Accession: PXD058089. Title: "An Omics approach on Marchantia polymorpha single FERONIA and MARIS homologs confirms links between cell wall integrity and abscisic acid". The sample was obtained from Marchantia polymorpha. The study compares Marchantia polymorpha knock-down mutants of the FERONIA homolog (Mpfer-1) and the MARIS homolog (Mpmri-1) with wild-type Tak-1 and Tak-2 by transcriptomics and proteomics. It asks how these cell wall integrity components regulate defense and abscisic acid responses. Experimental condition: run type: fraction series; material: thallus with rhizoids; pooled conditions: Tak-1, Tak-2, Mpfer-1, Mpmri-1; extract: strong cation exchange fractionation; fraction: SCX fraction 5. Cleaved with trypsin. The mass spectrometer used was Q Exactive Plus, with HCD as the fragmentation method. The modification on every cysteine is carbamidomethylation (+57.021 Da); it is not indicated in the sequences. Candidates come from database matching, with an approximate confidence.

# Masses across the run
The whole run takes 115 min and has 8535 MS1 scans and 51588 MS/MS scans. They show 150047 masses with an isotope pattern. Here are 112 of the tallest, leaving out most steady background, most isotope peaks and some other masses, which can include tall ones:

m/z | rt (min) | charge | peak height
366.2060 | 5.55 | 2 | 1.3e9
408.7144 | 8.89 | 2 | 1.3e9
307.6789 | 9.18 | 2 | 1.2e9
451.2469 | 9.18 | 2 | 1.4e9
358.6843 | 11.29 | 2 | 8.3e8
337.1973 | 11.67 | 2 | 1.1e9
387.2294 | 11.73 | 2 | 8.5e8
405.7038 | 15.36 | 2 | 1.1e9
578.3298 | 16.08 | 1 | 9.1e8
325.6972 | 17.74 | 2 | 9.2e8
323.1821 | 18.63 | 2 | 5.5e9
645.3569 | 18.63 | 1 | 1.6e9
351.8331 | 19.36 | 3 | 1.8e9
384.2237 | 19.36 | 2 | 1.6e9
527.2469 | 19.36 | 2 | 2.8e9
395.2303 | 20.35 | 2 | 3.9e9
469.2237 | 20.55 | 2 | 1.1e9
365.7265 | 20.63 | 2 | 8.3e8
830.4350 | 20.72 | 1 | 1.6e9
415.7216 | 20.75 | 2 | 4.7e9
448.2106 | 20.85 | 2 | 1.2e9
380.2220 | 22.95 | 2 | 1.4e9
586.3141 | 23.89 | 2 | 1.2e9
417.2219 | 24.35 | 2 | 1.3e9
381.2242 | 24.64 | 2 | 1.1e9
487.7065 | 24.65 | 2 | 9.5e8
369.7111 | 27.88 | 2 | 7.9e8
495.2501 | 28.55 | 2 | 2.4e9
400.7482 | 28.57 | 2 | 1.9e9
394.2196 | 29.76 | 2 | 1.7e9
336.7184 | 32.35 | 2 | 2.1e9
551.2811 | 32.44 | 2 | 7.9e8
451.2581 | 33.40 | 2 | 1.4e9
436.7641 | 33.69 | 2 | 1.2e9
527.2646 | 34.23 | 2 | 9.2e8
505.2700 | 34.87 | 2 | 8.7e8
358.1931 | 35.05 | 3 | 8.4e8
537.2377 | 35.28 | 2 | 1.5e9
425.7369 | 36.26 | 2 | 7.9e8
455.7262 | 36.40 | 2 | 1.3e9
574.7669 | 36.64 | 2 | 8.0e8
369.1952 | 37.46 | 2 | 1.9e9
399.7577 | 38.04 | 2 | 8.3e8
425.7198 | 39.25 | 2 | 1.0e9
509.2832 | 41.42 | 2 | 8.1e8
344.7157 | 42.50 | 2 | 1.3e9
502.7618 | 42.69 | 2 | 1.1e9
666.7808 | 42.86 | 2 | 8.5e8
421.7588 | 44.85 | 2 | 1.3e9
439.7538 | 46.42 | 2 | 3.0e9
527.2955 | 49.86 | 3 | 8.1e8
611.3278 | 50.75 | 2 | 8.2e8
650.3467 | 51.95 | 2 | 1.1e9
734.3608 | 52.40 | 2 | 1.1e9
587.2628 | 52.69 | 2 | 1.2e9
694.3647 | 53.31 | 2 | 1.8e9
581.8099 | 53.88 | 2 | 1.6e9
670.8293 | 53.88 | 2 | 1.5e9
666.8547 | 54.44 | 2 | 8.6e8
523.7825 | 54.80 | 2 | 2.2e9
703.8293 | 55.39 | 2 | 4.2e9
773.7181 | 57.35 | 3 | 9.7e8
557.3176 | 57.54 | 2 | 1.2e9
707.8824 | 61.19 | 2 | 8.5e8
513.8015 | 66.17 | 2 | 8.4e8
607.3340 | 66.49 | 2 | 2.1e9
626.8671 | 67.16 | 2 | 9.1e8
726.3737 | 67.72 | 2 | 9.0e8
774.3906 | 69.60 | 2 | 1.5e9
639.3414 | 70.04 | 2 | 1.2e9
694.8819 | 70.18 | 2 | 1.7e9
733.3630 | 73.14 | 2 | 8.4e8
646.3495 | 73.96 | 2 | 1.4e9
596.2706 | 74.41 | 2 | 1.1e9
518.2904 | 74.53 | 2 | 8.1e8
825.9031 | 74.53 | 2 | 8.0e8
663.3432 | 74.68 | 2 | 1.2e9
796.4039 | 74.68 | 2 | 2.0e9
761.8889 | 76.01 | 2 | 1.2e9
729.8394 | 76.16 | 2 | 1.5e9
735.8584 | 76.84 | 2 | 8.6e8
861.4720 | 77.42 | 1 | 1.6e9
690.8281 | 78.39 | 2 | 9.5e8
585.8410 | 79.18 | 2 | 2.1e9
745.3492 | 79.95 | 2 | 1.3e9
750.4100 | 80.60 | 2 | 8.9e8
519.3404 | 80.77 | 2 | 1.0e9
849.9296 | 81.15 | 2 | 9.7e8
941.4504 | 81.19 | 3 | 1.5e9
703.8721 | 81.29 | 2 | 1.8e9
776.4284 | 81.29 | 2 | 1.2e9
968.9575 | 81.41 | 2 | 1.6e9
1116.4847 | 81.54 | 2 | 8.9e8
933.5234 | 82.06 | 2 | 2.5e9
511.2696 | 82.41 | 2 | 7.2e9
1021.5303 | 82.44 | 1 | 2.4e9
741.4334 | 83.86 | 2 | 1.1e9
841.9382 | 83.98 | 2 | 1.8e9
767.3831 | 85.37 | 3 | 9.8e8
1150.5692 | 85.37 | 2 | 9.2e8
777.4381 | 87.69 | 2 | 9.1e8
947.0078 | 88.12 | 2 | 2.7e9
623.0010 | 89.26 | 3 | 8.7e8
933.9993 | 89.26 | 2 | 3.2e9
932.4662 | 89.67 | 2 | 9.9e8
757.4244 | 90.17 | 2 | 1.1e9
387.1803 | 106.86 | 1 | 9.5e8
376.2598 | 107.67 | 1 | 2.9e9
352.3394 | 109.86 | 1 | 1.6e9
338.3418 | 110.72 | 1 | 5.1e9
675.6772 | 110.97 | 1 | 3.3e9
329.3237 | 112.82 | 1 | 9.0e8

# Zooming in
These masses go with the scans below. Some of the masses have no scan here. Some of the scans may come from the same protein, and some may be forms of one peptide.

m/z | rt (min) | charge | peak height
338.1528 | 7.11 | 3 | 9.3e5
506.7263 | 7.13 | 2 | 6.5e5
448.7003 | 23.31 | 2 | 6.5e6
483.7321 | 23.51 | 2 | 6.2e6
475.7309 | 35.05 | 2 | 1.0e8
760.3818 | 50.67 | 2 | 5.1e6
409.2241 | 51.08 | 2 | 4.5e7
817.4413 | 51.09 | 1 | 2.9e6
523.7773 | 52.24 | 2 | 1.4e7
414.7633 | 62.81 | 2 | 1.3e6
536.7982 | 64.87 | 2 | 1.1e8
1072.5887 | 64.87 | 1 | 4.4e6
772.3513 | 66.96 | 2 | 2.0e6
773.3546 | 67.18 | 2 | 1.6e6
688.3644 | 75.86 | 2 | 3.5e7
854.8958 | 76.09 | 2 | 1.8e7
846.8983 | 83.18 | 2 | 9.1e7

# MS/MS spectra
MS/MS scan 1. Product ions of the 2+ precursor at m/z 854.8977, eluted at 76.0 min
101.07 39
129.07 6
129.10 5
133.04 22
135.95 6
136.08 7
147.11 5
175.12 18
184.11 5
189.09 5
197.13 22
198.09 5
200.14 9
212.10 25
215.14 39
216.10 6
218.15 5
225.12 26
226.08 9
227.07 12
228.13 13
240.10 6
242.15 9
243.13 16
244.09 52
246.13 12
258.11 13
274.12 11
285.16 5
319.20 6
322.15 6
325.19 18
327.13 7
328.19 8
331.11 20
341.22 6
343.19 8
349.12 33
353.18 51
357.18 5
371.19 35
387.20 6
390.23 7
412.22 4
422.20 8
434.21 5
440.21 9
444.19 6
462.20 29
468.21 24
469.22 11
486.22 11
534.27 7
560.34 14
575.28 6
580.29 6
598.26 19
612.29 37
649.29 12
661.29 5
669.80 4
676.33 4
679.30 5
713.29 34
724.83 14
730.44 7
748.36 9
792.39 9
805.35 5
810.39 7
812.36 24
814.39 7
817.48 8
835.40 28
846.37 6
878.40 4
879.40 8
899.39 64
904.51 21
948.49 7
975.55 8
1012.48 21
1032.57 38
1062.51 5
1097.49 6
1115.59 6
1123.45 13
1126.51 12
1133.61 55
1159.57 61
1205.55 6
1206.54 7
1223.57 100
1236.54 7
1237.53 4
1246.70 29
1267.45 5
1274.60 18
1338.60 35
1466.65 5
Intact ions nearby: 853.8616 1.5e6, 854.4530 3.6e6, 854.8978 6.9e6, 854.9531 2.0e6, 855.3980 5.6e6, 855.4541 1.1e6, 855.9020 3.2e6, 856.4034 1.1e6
Assignment: ELQDPNLSVDEFM[Oxidation]R
Conf.: firm
Protein: ACT domain-containing protein (AXG93_3491s1010, A0A176VPN1)
Fragment annotation: y_10 at 1223.57, y_7 at 899.39, y_10-64 at 1159.57, internal QD at 244.09, b_3-18 at 353.18, a_2 at 215.14, imm. Q at 101.07, y_10^2+ at 612.29, b_3 at 371.19, y_11 at 1338.60, y_5 at 713.29, y_7-64 at 835.40, b_2-18 at 225.12, internal PN at 212.10, y_6 at 812.36, b_4-18 at 468.21, y_8 at 1012.48, y_4 at 598.26, y_11-64 at 1274.60, y_1 at 175.12, internal PNL at 325.19, b_2 at 243.13, y_12-18^2+ at 724.83, internal NL at 228.13, y_5-64 at 649.29, y_9 at 1126.51, b_4 at 486.22, y_3 at 469.22, y_6-64 at 748.36, internal DPNL at 440.21, b_7-18 at 792.39, internal NL-28 at 200.14, internal LQ at 242.15, a_3 at 343.19, internal DPN at 327.13, b_7 at 810.39, y_10-17 at 1206.54, y_4-64 at 534.27, internal QD-28 at 216.10, y_10-64^2+ at 580.29, y_2 at 322.15, internal LQD at 357.18, y_11-17^2+ at 661.29, internal PN-28 at 184.11, y_12 at 1466.65, b_6-18 at 679.30, internal PNLS at 412.22, y_11^2+ at 669.80

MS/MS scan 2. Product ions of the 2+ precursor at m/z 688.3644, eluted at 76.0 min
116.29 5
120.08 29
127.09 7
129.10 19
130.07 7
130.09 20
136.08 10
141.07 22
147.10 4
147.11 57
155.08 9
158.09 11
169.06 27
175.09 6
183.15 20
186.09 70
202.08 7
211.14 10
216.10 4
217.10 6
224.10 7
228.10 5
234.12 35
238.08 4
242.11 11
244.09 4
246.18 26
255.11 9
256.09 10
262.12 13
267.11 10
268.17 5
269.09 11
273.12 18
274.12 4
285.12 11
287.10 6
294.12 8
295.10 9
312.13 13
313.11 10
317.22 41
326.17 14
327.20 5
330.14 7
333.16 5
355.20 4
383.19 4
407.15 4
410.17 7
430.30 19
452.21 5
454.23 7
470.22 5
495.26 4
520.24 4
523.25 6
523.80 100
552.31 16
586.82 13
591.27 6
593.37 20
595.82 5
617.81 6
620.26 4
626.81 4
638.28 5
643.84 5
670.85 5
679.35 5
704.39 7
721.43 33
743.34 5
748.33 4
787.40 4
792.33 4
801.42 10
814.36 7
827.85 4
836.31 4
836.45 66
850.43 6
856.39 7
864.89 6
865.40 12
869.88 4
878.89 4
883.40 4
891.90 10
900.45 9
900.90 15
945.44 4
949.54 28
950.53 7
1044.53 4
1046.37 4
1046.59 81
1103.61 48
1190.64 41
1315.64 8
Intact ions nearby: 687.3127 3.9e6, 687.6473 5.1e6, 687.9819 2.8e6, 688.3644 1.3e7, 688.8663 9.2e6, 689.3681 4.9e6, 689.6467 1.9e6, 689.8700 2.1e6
Assignment: ANSGPLDQYLAVK
Conf.: firm
Protein: ACT domain-containing protein (AXG93_3491s1010, A0A176VPN1)
Fragment annotation: y_9^2+ at 523.80, y_9 at 1046.59, b_2 at 186.09, y_7 at 836.45, y_1 at 147.11, y_10 at 1103.61, y_11 at 1190.64, y_3 at 317.22, y_6 at 721.43, y_8 at 949.54, b_2-17 at 169.06, y_2 at 246.18, internal PL-28 at 183.15, y_5 at 593.37, y_1-17 at 130.09, y_4 at 430.30, y_1-18 at 129.10, b_3 at 273.12, y_10^2+ at 552.31, internal PLD at 326.17, y_11-18^2+ at 586.82, b_4-18 at 312.13, internal SGP at 242.11, a_2 at 158.09, internal PL at 211.14, imm. Y at 136.08, b_3-17 at 256.09, b_4-17 at 313.11, internal GP at 155.08, b_3-18 at 255.11, internal NS at 202.08, b_5-17 at 410.17, internal SGP-18 at 224.10, internal PLDQ at 454.23, y_6-17 at 704.39, internal GP-28 at 127.09, b_4 at 330.14, b_6-17 at 523.25, y_11^2+ at 595.82, internal GPL at 268.17, y_12-18^2+ at 643.84, b_7-17 at 638.28, internal DQ-28 at 216.10, internal GPLD at 383.19, internal DQY at 407.15, internal SGPL at 355.20, internal LDQY at 520.24, internal DQ at 244.09

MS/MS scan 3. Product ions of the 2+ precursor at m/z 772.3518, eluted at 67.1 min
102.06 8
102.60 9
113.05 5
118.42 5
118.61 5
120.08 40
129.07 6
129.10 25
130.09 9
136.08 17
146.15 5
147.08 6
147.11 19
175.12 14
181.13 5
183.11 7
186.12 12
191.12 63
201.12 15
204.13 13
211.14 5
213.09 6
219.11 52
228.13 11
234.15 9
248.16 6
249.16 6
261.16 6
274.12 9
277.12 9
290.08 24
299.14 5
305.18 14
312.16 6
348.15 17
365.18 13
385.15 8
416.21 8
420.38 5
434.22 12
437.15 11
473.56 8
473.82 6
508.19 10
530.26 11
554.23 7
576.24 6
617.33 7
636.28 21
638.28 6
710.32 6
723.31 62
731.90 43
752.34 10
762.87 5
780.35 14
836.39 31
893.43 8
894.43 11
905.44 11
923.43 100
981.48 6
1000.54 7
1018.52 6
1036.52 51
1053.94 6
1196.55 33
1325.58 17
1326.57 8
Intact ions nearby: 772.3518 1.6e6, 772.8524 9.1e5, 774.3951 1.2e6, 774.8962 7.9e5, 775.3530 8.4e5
Assignment: AFECLSLSSDETGK
Conf.: firm
Protein: TLDc domain-containing protein (AXG93_1130s1380, A0A176VIX8)
Fragment annotation: y_9 at 923.43, a_2 at 191.12, y_7 at 723.31, b_2 at 219.11, y_10 at 1036.52, imm. F at 120.08, y_11 at 1196.55, y_8 at 836.39, y_1-18 at 129.10, internal EC at 290.08, y_6 at 636.28, y_1 at 147.11, y_12 at 1325.58, b_3 at 348.15, internal LS at 201.12, y_3 at 305.18, y_2 at 204.13, y_2-18 at 186.12, y_4 at 434.22, internal FEC at 437.15, b_4 at 508.19, y_1-17 at 130.09, internal CL at 274.12, internal FE at 277.12, y_4-18 at 416.21, imm. E at 102.06, internal LS-18 at 183.11, y_10-18 at 1018.52

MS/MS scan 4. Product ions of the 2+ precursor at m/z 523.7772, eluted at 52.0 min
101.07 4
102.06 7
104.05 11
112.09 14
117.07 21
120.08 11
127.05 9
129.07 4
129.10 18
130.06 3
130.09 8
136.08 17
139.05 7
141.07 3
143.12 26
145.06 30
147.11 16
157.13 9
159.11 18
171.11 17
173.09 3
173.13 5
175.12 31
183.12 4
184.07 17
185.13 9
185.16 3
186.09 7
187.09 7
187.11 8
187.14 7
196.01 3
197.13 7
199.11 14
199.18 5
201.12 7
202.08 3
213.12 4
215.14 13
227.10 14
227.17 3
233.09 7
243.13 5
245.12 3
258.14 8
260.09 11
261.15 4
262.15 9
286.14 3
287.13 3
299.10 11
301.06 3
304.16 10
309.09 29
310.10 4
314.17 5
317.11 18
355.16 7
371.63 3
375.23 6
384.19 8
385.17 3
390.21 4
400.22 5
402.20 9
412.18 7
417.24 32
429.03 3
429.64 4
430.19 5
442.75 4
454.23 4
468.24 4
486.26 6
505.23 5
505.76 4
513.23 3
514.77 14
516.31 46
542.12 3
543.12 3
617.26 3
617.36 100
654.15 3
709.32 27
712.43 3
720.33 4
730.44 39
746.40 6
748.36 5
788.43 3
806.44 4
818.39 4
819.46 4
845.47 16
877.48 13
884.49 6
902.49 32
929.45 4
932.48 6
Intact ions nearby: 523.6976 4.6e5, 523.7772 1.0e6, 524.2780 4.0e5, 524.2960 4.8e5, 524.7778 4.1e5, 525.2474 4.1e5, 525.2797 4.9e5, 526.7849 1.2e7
Assignment: GSGDLTVLER
Conf.: firm
Protein: TLDc domain-containing protein (AXG93_1130s1380, A0A176VIX8)
Fragment annotation: y_5 at 617.36, y_4 at 516.31, y_6 at 730.44, y_3 at 417.24, y_8 at 902.49, y_1 at 175.12, b_2 at 145.06, a_2 at 117.07, b_4 at 317.11, b_3-18 at 184.07, y_7 at 845.47, p-18^2+ at 514.77, imm. R-17 at 112.09, internal LT at 215.14, internal SGD at 260.09, b_4-18 at 299.10, y_2 at 304.16, a_5 at 402.20, b_2-18 at 127.05, internal LT-18 at 197.13, imm. E at 102.06, internal TV at 201.12, b_5-18 at 412.18, internal LT-28 at 187.14, y_9-18^2+ at 486.26, y_8-18 at 884.49, internal TV-28 at 173.13, internal LE at 243.13, b_5 at 430.19, y_3-17 at 400.22, y_8-18^2+ at 442.75, y_6-18 at 712.43, b_6-18 at 513.23, internal GDL at 286.14, y_2-17 at 287.13, b_3 at 202.08

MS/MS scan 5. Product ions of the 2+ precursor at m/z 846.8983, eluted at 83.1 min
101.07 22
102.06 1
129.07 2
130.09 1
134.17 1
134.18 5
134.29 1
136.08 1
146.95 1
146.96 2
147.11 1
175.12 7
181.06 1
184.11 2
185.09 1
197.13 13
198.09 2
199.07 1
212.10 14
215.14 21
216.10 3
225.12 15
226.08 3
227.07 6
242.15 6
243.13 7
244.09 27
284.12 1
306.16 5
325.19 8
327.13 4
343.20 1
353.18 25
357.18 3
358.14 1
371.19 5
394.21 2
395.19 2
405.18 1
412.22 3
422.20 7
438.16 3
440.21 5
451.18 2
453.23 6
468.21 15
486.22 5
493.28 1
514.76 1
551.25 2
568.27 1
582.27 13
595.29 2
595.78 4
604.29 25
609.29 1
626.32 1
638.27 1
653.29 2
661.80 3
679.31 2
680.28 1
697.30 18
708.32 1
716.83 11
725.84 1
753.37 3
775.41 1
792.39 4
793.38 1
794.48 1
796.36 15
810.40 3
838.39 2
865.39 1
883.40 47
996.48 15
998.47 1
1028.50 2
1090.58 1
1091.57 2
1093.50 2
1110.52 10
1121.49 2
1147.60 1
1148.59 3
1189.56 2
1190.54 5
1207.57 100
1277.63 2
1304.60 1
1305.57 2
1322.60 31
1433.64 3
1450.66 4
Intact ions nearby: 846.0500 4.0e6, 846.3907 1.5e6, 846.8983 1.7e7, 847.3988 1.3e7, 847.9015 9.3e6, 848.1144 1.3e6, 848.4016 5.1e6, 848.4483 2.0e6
Against scan 1, the neutral mass is about 16.00 Da lighter. Shared peaks include scan 1's b_2, b_3, b_4, b_7 and y_1. Shifted by that mass: that scan's y_2 to 306.16, y_3 to 453.23, y_4 to 582.27, y_5 to 697.30, y_6 to 796.36.
Assignment: ELQDPNLSVDEFMR
Conf.: firm
Protein: ACT domain-containing protein (AXG93_3491s1010, A0A176VPN1)
Fragment annotation: y_10 at 1207.57, y_7 at 883.40, y_11 at 1322.60, internal QD at 244.09, y_10^2+ at 604.29, b_3-18 at 353.18, imm. Q at 101.07, a_2 at 215.14, y_5 at 697.30, y_6 at 796.36, b_2-18 at 225.12, b_4-18 at 468.21, internal PN at 212.10, y_4 at 582.27, y_12-18^2+ at 716.83, y_9 at 1110.52, internal PNL at 325.19, y_1 at 175.12, b_2 at 243.13, y_3 at 453.23, internal LQ at 242.15, y_2 at 306.16, b_4 at 486.22, internal DPNL at 440.21, y_10-17 at 1190.54, b_3 at 371.19, b_7-18 at 792.39, y_12 at 1450.66, y_10-17^2+ at 595.78, internal DPN at 327.13, y_12-17 at 1433.64, internal QD-28 at 216.10, b_7 at 810.40, internal LQD at 357.18, internal PNLS at 412.22, y_11^2+ at 661.80, y_10-18^2+ at 595.29, internal PN-28 at 184.11, y_11-17 at 1305.57, p-17^2+ at 838.39, b_6-18 at 679.31, y_10-18 at 1189.56, y_11-17^2+ at 653.29, a_3 at 343.20, y_11-18 at 1304.60, b_6-17 at 680.28, a_1 at 102.06, b_7-17 at 793.38, y_7-18 at 865.39

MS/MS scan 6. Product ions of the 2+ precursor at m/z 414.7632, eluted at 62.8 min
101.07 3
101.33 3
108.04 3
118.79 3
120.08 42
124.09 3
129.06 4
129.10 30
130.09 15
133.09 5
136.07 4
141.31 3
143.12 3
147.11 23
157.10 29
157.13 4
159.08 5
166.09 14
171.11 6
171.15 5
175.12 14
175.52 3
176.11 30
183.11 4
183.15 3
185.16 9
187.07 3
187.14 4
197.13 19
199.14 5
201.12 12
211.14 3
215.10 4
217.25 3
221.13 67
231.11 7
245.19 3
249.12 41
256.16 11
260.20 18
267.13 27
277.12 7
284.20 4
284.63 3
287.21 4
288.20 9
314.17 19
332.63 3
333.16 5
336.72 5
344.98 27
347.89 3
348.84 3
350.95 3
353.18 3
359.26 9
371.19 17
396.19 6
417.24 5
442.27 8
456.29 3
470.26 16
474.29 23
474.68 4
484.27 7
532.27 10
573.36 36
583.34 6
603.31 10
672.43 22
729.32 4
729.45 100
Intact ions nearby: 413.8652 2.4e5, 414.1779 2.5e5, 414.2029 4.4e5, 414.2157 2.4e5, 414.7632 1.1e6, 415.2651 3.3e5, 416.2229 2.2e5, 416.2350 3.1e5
Assignment: VGVVDVLK
Conf.: firm
Protein: ACT domain-containing protein (AXG93_3491s1010, A0A176VPN1)
Fragment annotation: y_7 at 729.45, y_5 at 573.36, a_2 at 129.10, b_2 at 157.10, y_4 at 474.29, y_1 at 147.11, y_6 at 672.43, internal VVD at 314.17, y_2 at 260.20, internal GVVD at 371.19, b_5 at 470.26, y_1-17 at 130.09, b_3 at 256.16, y_3 at 359.26, a_5 at 442.27, y_6^2+ at 336.72, y_4-18 at 456.29

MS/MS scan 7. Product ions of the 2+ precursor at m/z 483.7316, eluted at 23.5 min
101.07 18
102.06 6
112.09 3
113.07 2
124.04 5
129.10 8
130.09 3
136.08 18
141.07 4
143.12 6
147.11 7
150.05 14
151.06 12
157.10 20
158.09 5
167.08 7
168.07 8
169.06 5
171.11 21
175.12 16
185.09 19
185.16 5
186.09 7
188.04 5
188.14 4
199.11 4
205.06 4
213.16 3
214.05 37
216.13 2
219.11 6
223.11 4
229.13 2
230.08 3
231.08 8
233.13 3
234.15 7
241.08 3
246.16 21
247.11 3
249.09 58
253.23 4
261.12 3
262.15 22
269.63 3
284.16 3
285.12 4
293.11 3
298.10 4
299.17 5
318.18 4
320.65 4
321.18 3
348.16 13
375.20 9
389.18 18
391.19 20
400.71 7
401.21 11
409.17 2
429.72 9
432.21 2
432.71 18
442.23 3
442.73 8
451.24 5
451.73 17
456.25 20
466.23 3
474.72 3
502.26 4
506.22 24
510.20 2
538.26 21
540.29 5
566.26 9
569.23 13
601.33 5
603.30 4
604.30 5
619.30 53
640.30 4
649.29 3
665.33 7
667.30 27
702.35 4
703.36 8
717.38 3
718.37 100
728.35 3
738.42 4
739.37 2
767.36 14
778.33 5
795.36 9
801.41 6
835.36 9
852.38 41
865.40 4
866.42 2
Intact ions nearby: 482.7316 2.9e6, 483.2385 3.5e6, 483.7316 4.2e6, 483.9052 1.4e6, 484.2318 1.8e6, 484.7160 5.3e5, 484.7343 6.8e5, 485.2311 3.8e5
Assignment: TM[Oxidation]VLDESR
Conf.: firm
Protein: ACT domain-containing protein (AXG93_3491s1010, A0A176VPN1)
Fragment annotation: y_6 at 718.37, b_2 at 249.09, y_5 at 619.30, y_4 at 506.22, y_2 at 262.15, y_3 at 391.19, b_2-64 at 185.09, p-64^2+ at 451.73, y_1 at 175.12, b_3 at 348.16, b_2-18 at 231.08, imm. E at 102.06, y_7-64 at 801.41, y_1-17 at 158.09, y_7 at 865.40, b_3-64 at 284.16, imm. R-17 at 112.09, p-18^2+ at 474.72

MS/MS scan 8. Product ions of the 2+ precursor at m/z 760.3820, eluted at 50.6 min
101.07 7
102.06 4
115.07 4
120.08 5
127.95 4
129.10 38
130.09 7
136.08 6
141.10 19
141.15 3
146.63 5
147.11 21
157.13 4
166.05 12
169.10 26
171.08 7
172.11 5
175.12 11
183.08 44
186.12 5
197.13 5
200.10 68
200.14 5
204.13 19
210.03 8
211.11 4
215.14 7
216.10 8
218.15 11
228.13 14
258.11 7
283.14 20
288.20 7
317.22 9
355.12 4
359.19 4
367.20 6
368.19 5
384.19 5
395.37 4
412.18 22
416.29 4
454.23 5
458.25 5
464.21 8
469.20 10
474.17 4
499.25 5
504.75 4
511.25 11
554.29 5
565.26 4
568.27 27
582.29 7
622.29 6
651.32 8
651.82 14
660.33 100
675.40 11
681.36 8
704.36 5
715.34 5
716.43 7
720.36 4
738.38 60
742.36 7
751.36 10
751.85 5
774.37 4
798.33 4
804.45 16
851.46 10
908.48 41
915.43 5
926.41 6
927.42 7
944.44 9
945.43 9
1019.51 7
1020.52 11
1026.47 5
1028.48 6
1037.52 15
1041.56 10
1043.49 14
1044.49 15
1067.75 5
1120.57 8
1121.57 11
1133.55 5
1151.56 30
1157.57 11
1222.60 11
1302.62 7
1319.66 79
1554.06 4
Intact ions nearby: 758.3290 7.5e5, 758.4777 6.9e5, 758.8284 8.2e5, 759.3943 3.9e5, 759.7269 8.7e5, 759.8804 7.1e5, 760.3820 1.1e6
Assignment: AQPANEGIGLGGSYGK selected as M+1
Conf.: firm
Protein: TLDc domain-containing protein (AXG93_1130s1380, A0A176VIX8)
Fragment annotation: y_14^2+ at 660.33, y_14 at 1319.66, b_2 at 200.10, y_8 at 738.38, b_2-17 at 183.08, y_10 at 908.48, y_1-18 at 129.10, y_12 at 1151.56, y_6 at 568.27, internal PA at 169.10, internal PANE at 412.18, y_1 at 147.11, internal PAN at 283.14, internal PA-28 at 141.10, y_2 at 204.13, y_11 at 1037.52, y_14-17^2+ at 651.82, internal GIG at 228.13, y_13 at 1222.60, y_5 at 511.25, p-17^2+ at 751.36, y_9 at 851.46, internal PANEG at 469.20, y_14-18^2+ at 651.32, y_7 at 681.36, internal PANEGI at 582.29, y_14-17 at 1302.62, y_1-17 at 130.09, imm. Q at 101.07, y_11-18 at 1019.51, imm. Y at 136.08, y_3 at 367.20, y_2-18 at 186.12, b_4 at 368.19, a_2 at 172.11, y_12-18 at 1133.55, y_4 at 454.23, imm. E at 102.06

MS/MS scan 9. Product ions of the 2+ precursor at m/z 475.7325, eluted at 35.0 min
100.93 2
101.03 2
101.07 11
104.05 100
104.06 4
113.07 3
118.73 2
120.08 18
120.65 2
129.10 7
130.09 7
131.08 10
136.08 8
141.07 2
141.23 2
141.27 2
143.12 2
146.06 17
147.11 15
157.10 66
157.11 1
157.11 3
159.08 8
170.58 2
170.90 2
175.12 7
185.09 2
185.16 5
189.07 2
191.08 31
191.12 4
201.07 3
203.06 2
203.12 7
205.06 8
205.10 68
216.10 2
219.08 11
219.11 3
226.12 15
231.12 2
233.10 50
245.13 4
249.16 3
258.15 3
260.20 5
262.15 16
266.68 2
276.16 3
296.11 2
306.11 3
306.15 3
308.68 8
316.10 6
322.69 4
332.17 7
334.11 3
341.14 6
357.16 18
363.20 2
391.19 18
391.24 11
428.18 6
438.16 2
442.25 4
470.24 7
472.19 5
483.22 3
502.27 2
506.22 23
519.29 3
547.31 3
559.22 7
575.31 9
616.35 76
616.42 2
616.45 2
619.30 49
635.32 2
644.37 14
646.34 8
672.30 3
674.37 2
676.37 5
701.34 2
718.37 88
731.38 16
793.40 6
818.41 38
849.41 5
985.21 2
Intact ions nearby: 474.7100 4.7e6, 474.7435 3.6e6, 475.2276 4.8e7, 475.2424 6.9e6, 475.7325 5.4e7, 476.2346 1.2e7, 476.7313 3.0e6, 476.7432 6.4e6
Against scan 7, this peptide measures about 16.00 Da lighter. Recurring here: that scan's y_1, y_2, y_3, y_4, y_5 and y_6. Shifted by that mass: that scan's b_2 to 233.10, b_3 to 332.17, y_7 to 849.41.
Assignment: TMVLDESR
Conf.: firm
Protein: ACT domain-containing protein (AXG93_3491s1010, A0A176VPN1)
Fragment annotation: imm. M at 104.05, y_6 at 718.37, a_2 at 205.10, b_2 at 233.10, y_5 at 619.30, y_4 at 506.22, y_3 at 391.19, y_2 at 262.15, y_1 at 175.12, internal MV-28 at 203.12, b_3 at 332.17, y_7 at 849.41, y_2-17 at 245.13, internal MV at 231.12, y_1-18 at 157.11

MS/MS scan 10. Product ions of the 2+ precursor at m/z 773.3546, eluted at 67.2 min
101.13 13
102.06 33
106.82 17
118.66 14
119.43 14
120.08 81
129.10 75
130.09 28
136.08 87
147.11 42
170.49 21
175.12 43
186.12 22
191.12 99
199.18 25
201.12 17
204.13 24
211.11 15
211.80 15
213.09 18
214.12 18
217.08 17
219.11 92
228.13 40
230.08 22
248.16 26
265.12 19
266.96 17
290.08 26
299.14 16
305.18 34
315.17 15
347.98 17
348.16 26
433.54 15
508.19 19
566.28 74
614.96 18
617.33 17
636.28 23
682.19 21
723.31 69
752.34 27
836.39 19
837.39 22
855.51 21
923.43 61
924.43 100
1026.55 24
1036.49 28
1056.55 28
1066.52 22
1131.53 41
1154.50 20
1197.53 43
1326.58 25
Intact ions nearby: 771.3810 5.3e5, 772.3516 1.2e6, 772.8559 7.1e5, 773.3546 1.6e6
Assignment: AFECLSLSSDETGK selected as M+2
Conf.: firm
Protein: TLDc domain-containing protein (AXG93_1130s1380, A0A176VIX8)
Fragment annotation: y_9 13C at 924.43, a_2 at 191.12, b_2 at 219.11, imm. F at 120.08, y_1-18 at 129.10, y_7 at 723.31, y_9 at 923.43, y_1 at 147.11, y_3 at 305.18, imm. E at 102.06, y_1-17 at 130.09, b_3 at 348.16, y_2 at 204.13, y_6 at 636.28, y_8 13C at 837.39, y_2-18 at 186.12, y_8 at 836.39, b_4 at 508.19

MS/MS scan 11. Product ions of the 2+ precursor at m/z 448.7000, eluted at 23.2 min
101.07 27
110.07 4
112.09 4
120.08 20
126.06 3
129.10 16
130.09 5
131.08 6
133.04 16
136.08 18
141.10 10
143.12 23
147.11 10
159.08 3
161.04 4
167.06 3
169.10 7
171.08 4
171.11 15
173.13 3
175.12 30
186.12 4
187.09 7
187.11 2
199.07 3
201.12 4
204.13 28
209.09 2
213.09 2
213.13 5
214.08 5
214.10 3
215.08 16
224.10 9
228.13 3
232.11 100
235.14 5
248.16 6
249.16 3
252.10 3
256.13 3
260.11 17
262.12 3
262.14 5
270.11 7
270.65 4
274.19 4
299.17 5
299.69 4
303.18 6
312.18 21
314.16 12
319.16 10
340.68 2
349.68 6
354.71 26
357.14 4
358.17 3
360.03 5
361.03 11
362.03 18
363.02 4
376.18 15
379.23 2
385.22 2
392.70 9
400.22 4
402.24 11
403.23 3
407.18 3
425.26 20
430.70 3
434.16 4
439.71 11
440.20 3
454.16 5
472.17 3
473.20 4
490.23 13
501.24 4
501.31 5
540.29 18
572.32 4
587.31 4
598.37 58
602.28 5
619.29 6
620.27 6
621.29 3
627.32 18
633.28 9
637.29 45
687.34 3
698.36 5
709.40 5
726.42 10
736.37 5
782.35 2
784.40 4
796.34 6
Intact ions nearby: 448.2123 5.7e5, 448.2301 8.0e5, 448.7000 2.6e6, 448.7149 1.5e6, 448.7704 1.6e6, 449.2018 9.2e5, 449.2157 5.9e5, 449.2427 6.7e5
Assignment: CVQNM[Oxidation]TK
Conf.: tentative
Protein: SKP1 component POZ domain-containing protein (Mp_6g11060, A0AAF6BQT1), if the peptide is right
Fragment annotation: a_2 at 232.11, y_5 at 637.29, imm. Q at 101.07, b_2 at 260.11, a_1 at 133.04, y_1-18 at 129.10, y_1 at 147.11, y_5-17 at 620.27, y_2 at 248.16, y_5-18 at 619.29, y_1-17 at 130.09, y_6 at 736.37

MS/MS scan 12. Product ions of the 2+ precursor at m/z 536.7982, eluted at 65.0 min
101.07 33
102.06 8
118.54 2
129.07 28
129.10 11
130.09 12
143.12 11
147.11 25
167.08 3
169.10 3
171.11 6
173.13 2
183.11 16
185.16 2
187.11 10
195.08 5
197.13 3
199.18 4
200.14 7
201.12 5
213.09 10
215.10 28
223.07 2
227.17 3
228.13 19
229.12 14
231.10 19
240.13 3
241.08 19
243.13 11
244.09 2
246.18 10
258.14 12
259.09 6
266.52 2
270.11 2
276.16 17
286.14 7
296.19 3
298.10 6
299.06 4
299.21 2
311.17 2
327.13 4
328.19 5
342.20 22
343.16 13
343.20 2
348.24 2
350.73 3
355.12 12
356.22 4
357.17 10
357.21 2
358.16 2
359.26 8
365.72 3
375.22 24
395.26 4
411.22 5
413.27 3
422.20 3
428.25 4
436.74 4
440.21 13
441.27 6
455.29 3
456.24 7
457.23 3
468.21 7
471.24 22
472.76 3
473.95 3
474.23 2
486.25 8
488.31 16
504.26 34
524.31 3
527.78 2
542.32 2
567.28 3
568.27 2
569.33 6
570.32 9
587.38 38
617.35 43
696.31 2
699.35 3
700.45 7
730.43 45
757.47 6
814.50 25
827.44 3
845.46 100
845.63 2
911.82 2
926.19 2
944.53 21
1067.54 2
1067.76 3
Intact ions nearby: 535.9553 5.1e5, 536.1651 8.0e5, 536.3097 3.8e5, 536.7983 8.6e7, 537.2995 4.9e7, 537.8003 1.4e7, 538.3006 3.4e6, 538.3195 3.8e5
Assignment: GAVDLIEVEK
Conf.: firm
Protein: ACT domain-containing protein (AXG93_3491s1010, A0A176VPN1)
Fragment annotation: y_7 at 845.46, y_6 at 730.43, y_5 at 617.35, y_4 at 504.26, a_2 at 101.07, b_2 at 129.07, internal VD at 215.10, y_1 at 147.11, y_3 at 375.22, internal DLI at 342.20, internal DLIE at 471.24, y_8 at 944.53, b_3 at 228.13, y_2 at 276.16, internal DL at 229.12, b_4 at 343.16, y_1-17 at 130.09, y_2-18 at 258.14, internal IE at 243.13, internal AV-28 at 143.12, y_1-18 at 129.10, internal VD-28 at 187.11, imm. E at 102.06, y_4-18 at 486.25, b_5 at 456.24, internal AVD at 286.14, a_3 at 200.14, internal AV at 171.11, b_6 at 569.33, internal VDLI at 441.27, internal VDL at 328.19, internal DL-28 at 201.12, a_5 at 428.25, internal LIE at 356.22, internal LI-28 at 199.18, internal LIEV at 455.29, internal LI at 227.17, y_6^2+ at 365.72, y_7-18 at 827.44, y_8^2+ at 472.76, y_3-18 at 357.21, internal EVE at 358.16

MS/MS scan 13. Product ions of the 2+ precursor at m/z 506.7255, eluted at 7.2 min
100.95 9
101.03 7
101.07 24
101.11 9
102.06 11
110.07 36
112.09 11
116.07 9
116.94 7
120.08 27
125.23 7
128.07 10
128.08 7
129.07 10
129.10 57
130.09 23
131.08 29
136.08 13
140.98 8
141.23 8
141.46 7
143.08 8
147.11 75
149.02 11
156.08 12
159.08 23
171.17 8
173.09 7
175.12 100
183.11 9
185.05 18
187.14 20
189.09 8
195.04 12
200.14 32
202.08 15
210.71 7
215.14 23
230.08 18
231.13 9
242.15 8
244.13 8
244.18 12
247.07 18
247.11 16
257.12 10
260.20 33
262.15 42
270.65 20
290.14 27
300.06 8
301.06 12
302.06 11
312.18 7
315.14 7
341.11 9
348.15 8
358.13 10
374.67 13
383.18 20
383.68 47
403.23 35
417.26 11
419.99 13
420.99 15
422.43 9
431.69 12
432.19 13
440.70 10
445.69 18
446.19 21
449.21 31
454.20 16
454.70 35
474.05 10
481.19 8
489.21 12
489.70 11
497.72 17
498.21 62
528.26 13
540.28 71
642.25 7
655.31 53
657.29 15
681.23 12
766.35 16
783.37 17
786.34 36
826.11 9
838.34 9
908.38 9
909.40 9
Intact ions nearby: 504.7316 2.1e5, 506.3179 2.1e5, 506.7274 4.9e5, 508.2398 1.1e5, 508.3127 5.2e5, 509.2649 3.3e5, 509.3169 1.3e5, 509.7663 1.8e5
Assignment: DNQDHLDR
Conf.: firm
Protein: Serine/threonine-protein kinase PRP4 homolog (AXG93_2528s1730, A0A176WNW4)
Fragment annotation: y_1 at 175.12, y_4 at 540.28, p-17^2+ at 498.21, y_5 at 655.31, y_6-17^2+ at 383.68, imm. H at 110.07, y_3 at 403.23, y_7^2+ at 449.21, y_2 at 290.14, imm. Q at 101.07, y_4^2+ at 270.65, y_6-18^2+ at 383.18, b_2 at 230.08, p-18^2+ at 497.72, y_6 at 783.37, y_6-17 at 766.35, a_2 at 202.08, imm. R-17 at 112.09, y_7-17^2+ at 440.70, b_3 at 358.13, b_3-17 at 341.11, b_7 at 838.34

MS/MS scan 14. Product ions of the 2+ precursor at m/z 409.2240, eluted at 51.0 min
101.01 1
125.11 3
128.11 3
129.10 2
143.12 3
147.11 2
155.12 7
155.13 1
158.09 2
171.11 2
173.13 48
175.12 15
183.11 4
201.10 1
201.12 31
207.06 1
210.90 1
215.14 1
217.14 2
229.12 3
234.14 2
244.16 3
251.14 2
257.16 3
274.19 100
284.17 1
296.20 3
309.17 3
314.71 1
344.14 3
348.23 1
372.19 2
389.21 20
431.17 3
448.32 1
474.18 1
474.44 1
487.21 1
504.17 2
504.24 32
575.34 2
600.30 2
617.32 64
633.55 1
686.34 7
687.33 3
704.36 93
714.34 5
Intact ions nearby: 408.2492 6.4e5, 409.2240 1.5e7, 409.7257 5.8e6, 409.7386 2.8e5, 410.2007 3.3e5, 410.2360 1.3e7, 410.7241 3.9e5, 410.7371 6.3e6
Assignment: LSLDDVR
Conf.: good
Other possibilities: LSIDDVR (speculative)
Protein: ACT domain-containing protein (AXG93_3491s1010, A0A176VPN1)
Fragment annotation (top candidate): y_2 at 274.19, y_6 at 704.36, y_5 at 617.32, a_2 at 173.13, y_4 at 504.24, b_2 at 201.12, y_3 at 389.21, y_1 at 175.12, y_6-18 at 686.34, b_2-18 at 183.11, internal LDD at 344.14, y_2-17 at 257.16, y_6-17 at 687.33, internal LD at 229.12, internal SLDD at 431.17, b_3-18 at 296.20, y_5^2+ at 309.17, y_5-17 at 600.30, y_1-17 at 158.09, y_3-17 at 372.19, y_4-17 at 487.21

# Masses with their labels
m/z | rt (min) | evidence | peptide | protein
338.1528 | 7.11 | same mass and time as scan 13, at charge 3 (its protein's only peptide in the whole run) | DNQDHLDR | Serine/threonine-protein kinase PRP4 homolog (A0A176WNW4) (rests on one peptide)
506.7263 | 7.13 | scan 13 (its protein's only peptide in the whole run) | DNQDHLDR | Serine/threonine-protein kinase PRP4 homolog (A0A176WNW4) (rests on one peptide)
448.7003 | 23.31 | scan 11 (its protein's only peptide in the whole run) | CVQNM[Oxidation]TK (only a guess) | SKP1 component POZ domain-containing protein (A0AAF6BQT1), if the peptide is right (rests on one peptide)
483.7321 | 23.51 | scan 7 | TM[Oxidation]VLDESR | ACT domain-containing protein (A0A176VPN1)
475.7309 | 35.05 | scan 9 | TMVLDESR | ACT domain-containing protein (A0A176VPN1)
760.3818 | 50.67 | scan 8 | AQPANEGIGLGGSYGK selected as M+1 | TLDc domain-containing protein (A0A176VIX8)
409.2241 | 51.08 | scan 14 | LSLDDVR | ACT domain-containing protein (A0A176VPN1)
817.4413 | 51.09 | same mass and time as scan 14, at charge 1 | LSLDDVR | ACT domain-containing protein (A0A176VPN1)
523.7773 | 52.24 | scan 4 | GSGDLTVLER | TLDc domain-containing protein (A0A176VIX8)
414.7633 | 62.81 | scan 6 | VGVVDVLK | ACT domain-containing protein (A0A176VPN1)
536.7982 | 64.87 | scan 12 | GAVDLIEVEK | ACT domain-containing protein (A0A176VPN1)
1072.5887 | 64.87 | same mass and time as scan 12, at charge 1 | GAVDLIEVEK | ACT domain-containing protein (A0A176VPN1)
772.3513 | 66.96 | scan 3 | AFECLSLSSDETGK | TLDc domain-containing protein (A0A176VIX8)
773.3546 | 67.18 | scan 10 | AFECLSLSSDETGK selected as M+2 | TLDc domain-containing protein (A0A176VIX8)
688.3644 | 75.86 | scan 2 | ANSGPLDQYLAVK | ACT domain-containing protein (A0A176VPN1)
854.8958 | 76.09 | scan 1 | ELQDPNLSVDEFM[Oxidation]R | ACT domain-containing protein (A0A176VPN1)
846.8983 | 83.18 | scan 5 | ELQDPNLSVDEFMR | ACT domain-containing protein (A0A176VPN1)

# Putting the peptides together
- Scans 1, 2, 5, 6, 7, 9, 12 and 14: 6 peptides of ACT domain-containing protein (AXG93_3491s1010, A0A176VPN1). These scans cover residues 621-628, 695-707, 808-814, 822-835, 861-868 and 871-880 of its 937 residues.
- Scans 3, 4, 8 and 10: 3 peptides of TLDc domain-containing protein (AXG93_1130s1380, A0A176VIX8). These scans cover residues 23-46 and 442-457 of its 573 residues.